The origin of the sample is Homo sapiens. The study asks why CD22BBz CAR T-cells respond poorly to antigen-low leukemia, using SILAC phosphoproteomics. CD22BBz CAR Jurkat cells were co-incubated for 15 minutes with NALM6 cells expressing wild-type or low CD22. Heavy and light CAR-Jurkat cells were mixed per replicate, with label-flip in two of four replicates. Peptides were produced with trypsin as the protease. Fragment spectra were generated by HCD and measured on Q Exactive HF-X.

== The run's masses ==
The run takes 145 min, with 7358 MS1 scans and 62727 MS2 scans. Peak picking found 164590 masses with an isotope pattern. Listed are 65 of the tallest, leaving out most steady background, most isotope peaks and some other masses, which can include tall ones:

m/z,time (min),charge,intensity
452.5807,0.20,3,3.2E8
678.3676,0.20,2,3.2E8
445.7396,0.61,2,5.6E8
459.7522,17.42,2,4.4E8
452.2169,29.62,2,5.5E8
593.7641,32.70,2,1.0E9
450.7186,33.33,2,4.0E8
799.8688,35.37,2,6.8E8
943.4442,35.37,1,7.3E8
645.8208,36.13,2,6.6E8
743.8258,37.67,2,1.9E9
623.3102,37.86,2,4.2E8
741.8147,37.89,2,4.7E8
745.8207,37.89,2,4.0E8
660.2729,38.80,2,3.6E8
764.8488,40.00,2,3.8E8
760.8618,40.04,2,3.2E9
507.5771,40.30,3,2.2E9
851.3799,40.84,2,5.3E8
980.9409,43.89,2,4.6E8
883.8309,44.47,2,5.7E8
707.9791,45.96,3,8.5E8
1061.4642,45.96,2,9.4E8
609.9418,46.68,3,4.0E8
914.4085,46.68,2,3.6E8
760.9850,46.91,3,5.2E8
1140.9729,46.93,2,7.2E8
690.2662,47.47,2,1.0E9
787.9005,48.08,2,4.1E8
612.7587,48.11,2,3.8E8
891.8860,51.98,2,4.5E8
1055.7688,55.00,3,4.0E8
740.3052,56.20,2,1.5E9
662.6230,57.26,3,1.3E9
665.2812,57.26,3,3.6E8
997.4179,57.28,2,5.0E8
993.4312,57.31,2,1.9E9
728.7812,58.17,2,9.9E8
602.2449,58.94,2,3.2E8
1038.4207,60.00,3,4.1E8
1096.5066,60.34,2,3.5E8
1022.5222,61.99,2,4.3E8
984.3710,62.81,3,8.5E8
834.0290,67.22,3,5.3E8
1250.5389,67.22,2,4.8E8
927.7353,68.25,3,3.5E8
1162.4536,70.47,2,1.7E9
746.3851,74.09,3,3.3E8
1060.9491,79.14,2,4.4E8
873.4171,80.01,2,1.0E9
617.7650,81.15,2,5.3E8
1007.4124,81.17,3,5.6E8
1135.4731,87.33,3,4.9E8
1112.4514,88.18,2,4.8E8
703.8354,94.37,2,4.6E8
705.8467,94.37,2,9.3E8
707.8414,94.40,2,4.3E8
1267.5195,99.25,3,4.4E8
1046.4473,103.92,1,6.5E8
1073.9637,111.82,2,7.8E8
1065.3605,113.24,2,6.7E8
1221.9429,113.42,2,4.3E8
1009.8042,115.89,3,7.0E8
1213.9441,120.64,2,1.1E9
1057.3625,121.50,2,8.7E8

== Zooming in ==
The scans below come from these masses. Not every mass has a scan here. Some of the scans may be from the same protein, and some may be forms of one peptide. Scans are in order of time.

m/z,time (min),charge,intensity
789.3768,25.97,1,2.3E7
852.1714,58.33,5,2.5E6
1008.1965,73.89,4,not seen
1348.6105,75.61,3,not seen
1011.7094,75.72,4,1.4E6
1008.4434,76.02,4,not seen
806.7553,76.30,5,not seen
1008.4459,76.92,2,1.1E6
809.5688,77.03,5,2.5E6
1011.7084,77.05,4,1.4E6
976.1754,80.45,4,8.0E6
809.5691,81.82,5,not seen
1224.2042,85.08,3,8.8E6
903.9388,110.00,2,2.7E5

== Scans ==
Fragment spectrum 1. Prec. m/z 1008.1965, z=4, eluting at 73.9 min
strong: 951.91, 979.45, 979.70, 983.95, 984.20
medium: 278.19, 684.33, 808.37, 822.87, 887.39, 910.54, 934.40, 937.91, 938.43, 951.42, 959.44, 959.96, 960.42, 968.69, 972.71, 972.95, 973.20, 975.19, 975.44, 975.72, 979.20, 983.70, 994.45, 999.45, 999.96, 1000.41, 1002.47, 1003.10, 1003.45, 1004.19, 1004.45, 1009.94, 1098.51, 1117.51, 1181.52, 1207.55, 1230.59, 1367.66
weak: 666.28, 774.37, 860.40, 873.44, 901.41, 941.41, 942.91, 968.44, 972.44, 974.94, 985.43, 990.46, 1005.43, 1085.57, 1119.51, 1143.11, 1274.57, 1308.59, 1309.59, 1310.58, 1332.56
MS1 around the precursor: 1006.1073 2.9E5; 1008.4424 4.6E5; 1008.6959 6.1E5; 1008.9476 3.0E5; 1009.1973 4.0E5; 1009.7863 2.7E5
Explained peaks:
774.37	y6
873.44	y7 +V
1002.47	y8 +E
1117.51	y9 +D
1230.59	y10 +I
1367.66	y11 +H
684.33	y11²⁺
938.43	b8
1181.52	b11 +GAD
1310.58	b12 +E
983.70	precursor-H3PO4⁴⁺
983.95	precursor-H3PO4⁴⁺ 13C
984.20	precursor-H3PO4⁴⁺ 13C2
Ranking:
1) KELNSNHDGADETS(+79.97)EKEQQEAIEHIDEVQNEIDR, probability 60%
2) KELNSNHDGADET(+79.97)SEKEQQEAIEHIDEVQNEIDR, probability 30%
Positional isomers that this scan does not fully resolve.

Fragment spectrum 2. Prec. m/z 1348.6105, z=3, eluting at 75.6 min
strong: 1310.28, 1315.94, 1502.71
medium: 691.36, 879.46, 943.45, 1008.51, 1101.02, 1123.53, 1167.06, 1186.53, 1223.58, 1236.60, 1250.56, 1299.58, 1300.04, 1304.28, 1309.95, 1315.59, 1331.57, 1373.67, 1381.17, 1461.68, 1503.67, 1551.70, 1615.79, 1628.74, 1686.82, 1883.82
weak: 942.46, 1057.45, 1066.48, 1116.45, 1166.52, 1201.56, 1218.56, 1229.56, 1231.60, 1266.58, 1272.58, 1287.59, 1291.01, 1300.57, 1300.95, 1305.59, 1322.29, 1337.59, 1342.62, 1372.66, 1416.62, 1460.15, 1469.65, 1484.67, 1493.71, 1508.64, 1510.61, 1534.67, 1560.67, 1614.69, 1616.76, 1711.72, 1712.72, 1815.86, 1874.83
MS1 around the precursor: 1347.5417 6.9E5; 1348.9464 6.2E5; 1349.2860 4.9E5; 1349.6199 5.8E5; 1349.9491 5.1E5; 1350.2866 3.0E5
Explained peaks:
879.46	y7
1008.51	y8 +E
1123.53	y9 +D
1236.60	y10 +I
1373.67	y11 +H
1502.71	y12 +E
1615.79	y13 +I
1686.82	y14 +A
1815.86	y15 +E
1101.02	y18²⁺ +EQQ
1231.60	y20²⁺ +EK(+4.03)
1551.70	y26²⁺
942.46	b8
1874.83	b32²⁺
1381.17	y23-H3PO4²⁺
1628.74	y28-H3PO4²⁺
1484.67	b14-H3PO4
1315.94	precursor-H3PO4³⁺
1342.62	precursor-H2O³⁺
Ranking:
1) K(+4.03)ELNSNHDGADETS(+79.97)EK(+4.03)EQQEAIEHIDEVQNEIDR(+6.02), probability 70%
2) K(+4.03)ELNSNHDGADET(+79.97)SEK(+4.03)EQQEAIEHIDEVQNEIDR(+6.02), probability 20%
Positional isomers that this scan does not fully resolve.

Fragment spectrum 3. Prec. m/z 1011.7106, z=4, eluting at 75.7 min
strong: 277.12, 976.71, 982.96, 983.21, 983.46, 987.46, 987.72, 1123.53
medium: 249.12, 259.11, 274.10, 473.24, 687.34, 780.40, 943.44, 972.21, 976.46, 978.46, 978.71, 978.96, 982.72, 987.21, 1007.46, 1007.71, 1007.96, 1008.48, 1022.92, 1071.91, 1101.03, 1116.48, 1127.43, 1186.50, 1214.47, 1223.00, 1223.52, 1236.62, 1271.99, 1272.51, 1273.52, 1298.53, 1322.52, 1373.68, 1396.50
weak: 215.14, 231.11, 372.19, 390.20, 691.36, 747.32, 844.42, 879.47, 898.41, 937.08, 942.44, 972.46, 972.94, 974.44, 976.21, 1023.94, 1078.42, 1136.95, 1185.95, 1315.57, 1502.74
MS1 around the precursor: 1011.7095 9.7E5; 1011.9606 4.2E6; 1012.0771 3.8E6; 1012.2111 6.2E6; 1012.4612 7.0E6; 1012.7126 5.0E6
Explained peaks:
780.40	y6
879.47	y7 +V
1123.53	y9 +DE
1236.62	y10 +I
1373.68	y11 +H
687.34	y11²⁺
1502.74	y12 +E
1101.03	y18²⁺
974.44	b25³⁺
987.21	precursor-H3PO4⁴⁺
1007.46	precursor-NH3⁴⁺
987.46	precursor-H3PO4⁴⁺ 13C
987.72	precursor-H3PO4⁴⁺ 13C2
1007.71	precursor-NH3⁴⁺ 13C
1007.96	precursor-NH3⁴⁺ 13C2
Ranking:
1) K(+4.03)ELNS(+79.97)NHDGADETSEK(+4.03)EQQEAIEHIDEVQNEIDR(+6.02), probability 25%
2) K(+4.03)ELNSNHDGADETS(+79.97)EK(+4.03)EQQEAIEHIDEVQNEIDR(+6.02), probability 25%
3) K(+4.03)ELNSNHDGADET(+79.97)SEK(+4.03)EQQEAIEHIDEVQNEIDR(+6.02), probability 15%
Positional isomers that this scan does not fully resolve.

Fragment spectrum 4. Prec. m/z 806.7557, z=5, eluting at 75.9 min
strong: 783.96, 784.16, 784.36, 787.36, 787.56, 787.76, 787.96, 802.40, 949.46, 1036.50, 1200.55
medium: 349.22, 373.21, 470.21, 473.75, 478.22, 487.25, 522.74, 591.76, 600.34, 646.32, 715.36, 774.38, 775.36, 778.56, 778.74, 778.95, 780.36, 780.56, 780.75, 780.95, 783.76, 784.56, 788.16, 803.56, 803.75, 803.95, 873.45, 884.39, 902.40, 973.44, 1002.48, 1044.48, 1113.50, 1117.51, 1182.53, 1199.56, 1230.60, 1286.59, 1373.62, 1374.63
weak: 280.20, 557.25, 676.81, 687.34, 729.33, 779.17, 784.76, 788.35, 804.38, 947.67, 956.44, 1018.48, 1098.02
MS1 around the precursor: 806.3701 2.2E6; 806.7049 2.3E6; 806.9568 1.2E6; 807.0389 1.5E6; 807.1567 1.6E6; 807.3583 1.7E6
Explained peaks:
646.32	y5
774.38	y6 +Q
873.45	y7 +V
1002.48	y8 +E
1117.51	y9 +D
1230.60	y10 +I
1098.02	y18²⁺
Ranking:
1) KELNS(+79.97)NHDGADETSEKEQQEAIEHIDEVQNEIDR, probability 40%
2) KELNSNHDGADETS(+79.97)EKEQQEAIEHIDEVQNEIDR, probability 10%
3) KELNSNHDGADET(+79.97)SEKEQQEAIEHIDEVQNEIDR, probability 5%
Positional isomers that this scan does not fully resolve.

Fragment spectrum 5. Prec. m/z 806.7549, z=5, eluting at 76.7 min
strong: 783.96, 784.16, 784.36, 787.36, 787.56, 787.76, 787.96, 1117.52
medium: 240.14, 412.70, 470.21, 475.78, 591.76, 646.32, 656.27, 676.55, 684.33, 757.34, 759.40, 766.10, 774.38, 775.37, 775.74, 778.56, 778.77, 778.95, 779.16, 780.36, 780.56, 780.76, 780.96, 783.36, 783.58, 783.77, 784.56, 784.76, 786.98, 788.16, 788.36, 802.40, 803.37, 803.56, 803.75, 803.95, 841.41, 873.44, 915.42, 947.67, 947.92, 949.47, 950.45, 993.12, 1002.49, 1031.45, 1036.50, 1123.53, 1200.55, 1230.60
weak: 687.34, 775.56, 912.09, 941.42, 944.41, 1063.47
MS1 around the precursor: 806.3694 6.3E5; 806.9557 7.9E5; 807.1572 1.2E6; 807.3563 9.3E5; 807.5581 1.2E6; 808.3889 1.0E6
Explained peaks:
646.32	y5
774.38	y6 +Q
873.44	y7 +V
1002.49	y8 +E
1117.52	y9 +D
1230.60	y10 +I
684.33	y11²⁺ +H
240.14	b2-H2O
Ranking:
1) KELNS(+79.97)NHDGADETSEKEQQEAIEHIDEVQNEIDR, probability 40%
2) KELNSNHDGADETS(+79.97)EKEQQEAIEHIDEVQNEIDR, probability 10%
3) KELNSNHDGADET(+79.97)SEKEQQEAIEHIDEVQNEIDR, probability 5%
Positional isomers that this scan does not fully resolve.

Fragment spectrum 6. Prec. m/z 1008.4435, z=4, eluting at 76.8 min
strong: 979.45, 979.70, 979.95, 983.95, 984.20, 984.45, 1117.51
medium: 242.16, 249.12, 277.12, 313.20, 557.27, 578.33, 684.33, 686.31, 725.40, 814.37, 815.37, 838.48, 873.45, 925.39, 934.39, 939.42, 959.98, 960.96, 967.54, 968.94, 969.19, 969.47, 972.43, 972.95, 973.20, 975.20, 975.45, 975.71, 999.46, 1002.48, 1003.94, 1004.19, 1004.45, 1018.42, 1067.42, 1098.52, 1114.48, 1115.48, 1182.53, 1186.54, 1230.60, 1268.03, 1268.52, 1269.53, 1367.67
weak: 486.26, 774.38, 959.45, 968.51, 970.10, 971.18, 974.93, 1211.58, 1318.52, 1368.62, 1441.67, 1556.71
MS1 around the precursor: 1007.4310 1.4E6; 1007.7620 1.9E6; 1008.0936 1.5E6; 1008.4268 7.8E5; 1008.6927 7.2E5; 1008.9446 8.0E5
Explained peaks:
774.38	y6
873.45	y7 +V
1002.48	y8 +E
1117.51	y9 +D
1230.60	y10 +I
1367.67	y11 +H
684.33	y11²⁺
969.47	y16²⁺
1182.53	y30³⁺
486.26	b4
1268.03	b22²⁺
934.39	b24³⁺ +EH
960.96	y16-NH3²⁺
983.95	precursor-H3PO4⁴⁺
1003.94	precursor-H2O⁴⁺
1004.19	precursor-NH3⁴⁺
984.20	precursor-H3PO4⁴⁺ 13C
984.45	precursor-H3PO4⁴⁺ 13C2
1004.45	precursor-NH3⁴⁺ 13C
Ranking:
1) KELN(+0.98)S(+79.97)NHDGADETSEKEQQEAIEHIDEVQNEIDR, probability 75%
2) KELNS(+79.97)NHDGADETSEKEQ(+0.98)QEAIEHIDEVQNEIDR, probability 5%

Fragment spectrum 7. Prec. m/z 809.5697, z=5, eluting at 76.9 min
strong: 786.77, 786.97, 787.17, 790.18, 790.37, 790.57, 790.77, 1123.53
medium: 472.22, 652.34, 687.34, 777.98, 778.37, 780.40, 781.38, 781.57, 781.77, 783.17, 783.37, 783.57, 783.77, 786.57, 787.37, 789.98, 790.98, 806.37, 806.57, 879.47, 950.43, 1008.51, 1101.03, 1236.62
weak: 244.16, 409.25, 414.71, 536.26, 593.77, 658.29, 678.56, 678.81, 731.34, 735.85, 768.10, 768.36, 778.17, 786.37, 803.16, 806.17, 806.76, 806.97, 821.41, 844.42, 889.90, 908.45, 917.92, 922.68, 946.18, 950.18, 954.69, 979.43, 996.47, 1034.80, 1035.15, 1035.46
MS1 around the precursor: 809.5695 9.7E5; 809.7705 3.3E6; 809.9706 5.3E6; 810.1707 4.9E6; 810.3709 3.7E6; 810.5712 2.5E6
Explained peaks:
409.25	y3 +IDR(+6.02)
652.34	y5 +NE
780.40	y6 +Q
879.47	y7 +V
1008.51	y8 +E
1123.53	y9 +D
1236.62	y10 +I
687.34	y11²⁺ +H
908.45	y15²⁺
1101.03	y18²⁺ +EQQ
821.41	y20³⁺ +EK(+4.03)
658.29	b17³⁺
244.16	b2-H2O
789.98	precursor-H3PO4⁵⁺
806.17	precursor-NH3⁵⁺
806.37	precursor-NH3⁵⁺ 13C
806.57	precursor-NH3⁵⁺ 13C2
806.76	precursor-NH3⁵⁺ 13C3
Ranking:
1) K(+4.03)ELNS(+79.97)NHDGADETSEK(+4.03)EQQEAIEHIDEVQNEIDR(+6.02), probability 65%
2) K(+4.03)ELNSNHDGADETS(+79.97)EK(+4.03)EQQEAIEHIDEVQNEIDR(+6.02), probability 15%
3) K(+4.03)ELNSNHDGADET(+79.97)SEK(+4.03)EQQEAIEHIDEVQNEIDR(+6.02), probability 10%
Positional isomers that this scan does not fully resolve.

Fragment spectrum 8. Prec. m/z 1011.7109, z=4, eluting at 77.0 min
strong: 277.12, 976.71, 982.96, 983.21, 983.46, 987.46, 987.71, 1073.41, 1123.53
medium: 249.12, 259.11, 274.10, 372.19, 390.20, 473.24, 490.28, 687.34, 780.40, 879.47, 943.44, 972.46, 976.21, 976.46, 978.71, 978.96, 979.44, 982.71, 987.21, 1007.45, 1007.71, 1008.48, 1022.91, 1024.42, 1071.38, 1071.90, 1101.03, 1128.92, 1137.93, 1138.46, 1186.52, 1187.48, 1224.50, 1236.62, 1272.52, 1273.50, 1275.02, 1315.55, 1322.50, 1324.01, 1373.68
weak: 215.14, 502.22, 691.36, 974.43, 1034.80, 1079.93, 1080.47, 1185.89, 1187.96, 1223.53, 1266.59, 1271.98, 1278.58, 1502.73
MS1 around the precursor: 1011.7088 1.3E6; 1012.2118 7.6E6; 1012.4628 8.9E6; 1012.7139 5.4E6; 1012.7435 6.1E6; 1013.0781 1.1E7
Explained peaks:
780.40	y6
879.47	y7 +V
1123.53	y9 +DE
1236.62	y10 +I
1373.68	y11 +H
687.34	y11²⁺
1502.73	y12 +E
972.46	y16²⁺
1101.03	y18²⁺ +EQ
974.43	b25³⁺
1266.59	y21-NH3²⁺
987.21	precursor-H3PO4⁴⁺
1007.45	precursor-NH3⁴⁺
987.46	precursor-H3PO4⁴⁺ 13C
987.71	precursor-H3PO4⁴⁺ 13C2
1007.71	precursor-NH3⁴⁺ 13C
Ranking:
1) K(+4.03)ELNS(+79.97)NHDGADETSEK(+4.03)EQQEAIEHIDEVQNEIDR(+6.02), probability 35%
2) K(+4.03)ELNSNHDGADETS(+79.97)EK(+4.03)EQQEAIEHIDEVQNEIDR(+6.02), probability 15%
3) K(+4.03)ELNSNHDGADET(+79.97)SEK(+4.03)EQQEAIEHIDEVQNEIDR(+6.02), probability 10%
Positional isomers that this scan does not fully resolve.

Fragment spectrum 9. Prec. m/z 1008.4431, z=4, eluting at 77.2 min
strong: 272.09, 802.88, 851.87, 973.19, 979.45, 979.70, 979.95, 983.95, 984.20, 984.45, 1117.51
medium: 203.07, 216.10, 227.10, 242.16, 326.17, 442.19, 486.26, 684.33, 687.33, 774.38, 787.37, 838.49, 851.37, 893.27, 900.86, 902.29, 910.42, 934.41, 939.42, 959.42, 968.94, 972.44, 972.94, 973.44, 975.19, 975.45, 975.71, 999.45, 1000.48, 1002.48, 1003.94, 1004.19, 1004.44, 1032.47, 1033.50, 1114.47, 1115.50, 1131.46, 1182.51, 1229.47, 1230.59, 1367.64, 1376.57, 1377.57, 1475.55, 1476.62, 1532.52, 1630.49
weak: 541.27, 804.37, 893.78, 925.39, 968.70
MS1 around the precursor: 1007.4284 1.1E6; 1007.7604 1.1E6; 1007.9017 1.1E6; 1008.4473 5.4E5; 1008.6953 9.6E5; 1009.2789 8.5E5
Explained peaks:
774.38	y6
1002.48	y8 +EV
1117.51	y9 +D
1230.59	y10 +I
1367.64	y11 +H
684.33	y11²⁺
1033.50	y17²⁺
1182.51	y30³⁺
486.26	b4
1475.55	b13-NH3
934.41	b17-H3PO4²⁺
983.95	precursor-H3PO4⁴⁺
1003.94	precursor-H2O⁴⁺
1004.19	precursor-NH3⁴⁺
984.20	precursor-H3PO4⁴⁺ 13C
984.45	precursor-H3PO4⁴⁺ 13C2
1004.44	precursor-NH3⁴⁺ 13C
Ranking:
1) KELN(+0.98)S(+79.97)NHDGADETSEKEQQEAIEHIDEVQNEIDR, probability 55%

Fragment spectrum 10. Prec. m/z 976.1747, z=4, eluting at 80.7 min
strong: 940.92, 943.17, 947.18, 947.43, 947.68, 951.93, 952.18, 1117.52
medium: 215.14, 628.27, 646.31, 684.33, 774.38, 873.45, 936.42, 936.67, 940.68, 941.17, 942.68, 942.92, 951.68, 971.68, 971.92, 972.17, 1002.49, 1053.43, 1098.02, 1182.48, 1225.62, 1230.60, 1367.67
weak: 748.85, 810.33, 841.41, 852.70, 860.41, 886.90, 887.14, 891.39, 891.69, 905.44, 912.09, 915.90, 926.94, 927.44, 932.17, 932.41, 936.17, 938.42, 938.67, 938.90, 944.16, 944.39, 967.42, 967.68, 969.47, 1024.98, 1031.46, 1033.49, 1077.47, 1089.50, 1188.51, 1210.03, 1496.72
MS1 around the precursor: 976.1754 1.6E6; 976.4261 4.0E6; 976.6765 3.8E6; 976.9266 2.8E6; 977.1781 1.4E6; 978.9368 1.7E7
Explained peaks:
646.31	y5
774.38	y6 +Q
873.45	y7 +V
1002.49	y8 +E
1117.52	y9 +D
1230.60	y10 +I
1367.67	y11 +H
684.33	y11²⁺
1496.72	y12 +E
748.85	y12²⁺
905.44	y15²⁺ +EAI
969.47	y16²⁺ +Q
1033.49	y17²⁺ +Q
1098.02	y18²⁺ +E
1031.46	y26³⁺
810.33	b7
1053.43	b10 +GAD
1182.48	b11 +E
1024.98	y17-NH3²⁺
1089.50	y18-NH3²⁺
215.14	a2
951.68	precursor-H3PO4⁴⁺
971.68	precursor-H2O⁴⁺
971.92	precursor-NH3⁴⁺
951.93	precursor-H3PO4⁴⁺ 13C
952.18	precursor-H3PO4⁴⁺ 13C2
972.17	precursor-NH3⁴⁺ 13C
Ranking:
1) ELNSNHDGADETS(+79.97)EKEQQEAIEHIDEVQNEIDR, probability 65%
2) ELNSNHDGADET(+79.97)SEKEQQEAIEHIDEVQNEIDR, probability 20%
Positional isomers that this scan does not fully resolve.

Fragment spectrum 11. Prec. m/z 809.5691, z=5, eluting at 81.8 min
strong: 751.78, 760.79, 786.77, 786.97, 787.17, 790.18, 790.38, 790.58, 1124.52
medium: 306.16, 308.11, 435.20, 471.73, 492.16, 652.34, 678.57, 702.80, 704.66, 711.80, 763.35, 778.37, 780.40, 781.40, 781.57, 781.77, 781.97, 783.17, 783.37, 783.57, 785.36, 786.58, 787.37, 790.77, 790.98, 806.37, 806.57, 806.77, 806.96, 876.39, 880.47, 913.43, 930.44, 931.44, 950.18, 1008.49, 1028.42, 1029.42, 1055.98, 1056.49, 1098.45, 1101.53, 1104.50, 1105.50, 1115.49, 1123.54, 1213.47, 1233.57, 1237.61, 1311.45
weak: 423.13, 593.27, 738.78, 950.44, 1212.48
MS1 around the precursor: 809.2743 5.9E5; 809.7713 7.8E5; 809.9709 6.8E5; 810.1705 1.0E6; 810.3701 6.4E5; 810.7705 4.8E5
Explained peaks:
652.34	y5
780.40	y6 +Q
1123.54	y9 +DEV
471.73	b8²⁺
593.27	b11²⁺ +GAD
Ranking:
1) K(+4.03)ELNSNHDGADETS(+79.97)EK(+4.03)EQQEAIEHIDEVQNEIDR(+6.02), probability 25%
2) K(+4.03)ELNSNHDGADET(+79.97)SEK(+4.03)EQQEAIEHIDEVQNEIDR(+6.02), probability 15%
Positional isomers that this scan does not fully resolve.

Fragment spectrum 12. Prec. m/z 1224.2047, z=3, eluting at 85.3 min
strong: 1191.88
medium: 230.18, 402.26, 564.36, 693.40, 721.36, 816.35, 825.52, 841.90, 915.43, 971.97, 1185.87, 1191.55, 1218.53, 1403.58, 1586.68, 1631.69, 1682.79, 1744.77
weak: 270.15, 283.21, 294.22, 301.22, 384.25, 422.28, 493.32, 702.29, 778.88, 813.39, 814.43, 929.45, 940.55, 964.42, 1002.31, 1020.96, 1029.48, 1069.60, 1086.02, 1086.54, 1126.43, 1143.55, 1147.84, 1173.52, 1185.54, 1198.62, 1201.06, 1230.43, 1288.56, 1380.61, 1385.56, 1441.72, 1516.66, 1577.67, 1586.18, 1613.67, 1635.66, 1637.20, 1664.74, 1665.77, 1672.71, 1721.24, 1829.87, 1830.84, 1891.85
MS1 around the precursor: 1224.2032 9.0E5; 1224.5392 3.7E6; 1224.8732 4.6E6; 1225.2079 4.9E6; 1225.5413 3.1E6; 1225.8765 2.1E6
Explained peaks:
1403.58	b11
702.29	b11²⁺
1516.66	b12 +L
1631.69	b13 +D
816.35	b13²⁺
1744.77	b14 +L
1385.56	b11-H2O
1020.96	b17-NH3²⁺
1191.55	precursor-H3PO4³⁺
1218.53	precursor-NH3³⁺
Ranking:
1) DY(+79.97)QELM(+15.99)NTKLALDLEIATYRT(+79.97)LLEGEES(+79.97)R, probability 15%
2) DY(+79.97)QELM(+15.99)NTKLALDLEIAT(+79.97)YRTLLEGEES(+79.97)R, probability 10%
3) DY(+79.97)QELM(+15.99)NTKLALDLEIATY(+79.97)RTLLEGEES(+79.97)R, probability 5%
Positional isomers that this scan does not fully resolve.

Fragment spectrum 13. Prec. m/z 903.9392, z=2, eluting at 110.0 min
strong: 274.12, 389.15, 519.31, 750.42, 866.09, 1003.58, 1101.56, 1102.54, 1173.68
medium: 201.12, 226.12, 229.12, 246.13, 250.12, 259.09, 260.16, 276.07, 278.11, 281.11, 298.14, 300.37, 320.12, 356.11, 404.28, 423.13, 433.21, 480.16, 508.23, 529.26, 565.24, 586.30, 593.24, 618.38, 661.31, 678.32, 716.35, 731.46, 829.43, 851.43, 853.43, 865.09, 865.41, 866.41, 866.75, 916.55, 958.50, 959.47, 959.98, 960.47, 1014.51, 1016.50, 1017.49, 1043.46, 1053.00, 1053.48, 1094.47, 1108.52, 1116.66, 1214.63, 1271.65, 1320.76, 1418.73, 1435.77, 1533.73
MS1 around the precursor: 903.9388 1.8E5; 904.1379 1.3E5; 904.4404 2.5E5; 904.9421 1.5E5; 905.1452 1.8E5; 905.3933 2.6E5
Explained peaks:
716.35	y6
829.43	y7 +L
1014.51	y9 +GQ
1101.56	y10 +S
1214.63	y11 +I
1271.65	y12 +G
1418.73	y13 +F
1533.73	y14 +D
274.12	b2 +LC(+57.02)
389.15	b3 +D
593.24	b5 +FG
404.28	y4-H3PO4
519.31	y5-H3PO4
618.38	y6-H3PO4
731.46	y7-H3PO4
916.55	y9-H3PO4
1003.58	y10-H3PO4
1116.66	y11-H3PO4
1173.68	y12-H3PO4
1320.76	y13-H3PO4
1435.77	y14-H3PO4
246.13	a2
565.24	a5
201.12	int(IS)
276.07	int(C(+57.02)D)
320.12	int(DFG)
423.13	int(C(+57.02)DF)
433.21	int(DFGI)
480.16	int(C(+57.02)DFG)
Ranking:
1) LC(+57.02)DFGISGQLVDS(+79.97)IAK(+4.03), probability 99%

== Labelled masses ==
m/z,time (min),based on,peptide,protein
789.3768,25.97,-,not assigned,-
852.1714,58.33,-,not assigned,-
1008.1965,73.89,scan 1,KELNSNHDGADETS(+79.97)EKEQQEAIEHIDEVQNEIDR (site uncertain),SET
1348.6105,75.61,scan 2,K(+4.03)ELNSNHDGADETS(+79.97)EK(+4.03)EQQEAIEHIDEVQNEIDR(+6.02) (site uncertain),SET
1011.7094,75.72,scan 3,K(+4.03)ELNS(+79.97)NHDGADETSEK(+4.03)EQQEAIEHIDEVQNEIDR(+6.02) (only a guess),"SET, if the peptide is right"
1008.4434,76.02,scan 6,KELN(+0.98)S(+79.97)NHDGADETSEKEQQEAIEHIDEVQNEIDR (uncertain),SET
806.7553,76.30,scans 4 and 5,KELNS(+79.97)NHDGADETSEKEQQEAIEHIDEVQNEIDR (only a guess),"SET, if the peptide is right"
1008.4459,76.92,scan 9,KELN(+0.98)S(+79.97)NHDGADETSEKEQQEAIEHIDEVQNEIDR (uncertain),"SET, if the peptide is right"
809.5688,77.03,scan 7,K(+4.03)ELNS(+79.97)NHDGADETSEK(+4.03)EQQEAIEHIDEVQNEIDR(+6.02) (site uncertain),SET
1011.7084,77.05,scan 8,K(+4.03)ELNS(+79.97)NHDGADETSEK(+4.03)EQQEAIEHIDEVQNEIDR(+6.02) (only a guess),"SET, if the peptide is right"
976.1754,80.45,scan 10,ELNSNHDGADETS(+79.97)EKEQQEAIEHIDEVQNEIDR (site uncertain),SET
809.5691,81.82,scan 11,K(+4.03)ELNSNHDGADETS(+79.97)EK(+4.03)EQQEAIEHIDEVQNEIDR(+6.02) (only a guess),"SET, if the peptide is right"
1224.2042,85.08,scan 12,DY(+79.97)QELM(+15.99)NTKLALDLEIATYRT(+79.97)LLEGEES(+79.97)R (only a guess),"KRT1 (or a close relative), a contaminant, if the peptide is right"
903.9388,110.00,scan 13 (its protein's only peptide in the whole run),LC(+57.02)DFGISGQLVDS(+79.97)IAK(+4.03),MAP2K4 (rests on one peptide)

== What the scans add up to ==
- Scans 1, 2, 6, 7 and 10: 2 peptides of Isoform 2 of Protein SET (SET, Q01105-2). These scans cover residues 11-44 of its 277 residues. Scans 3, 4, 5, 8, 9 and 11 may belong here too.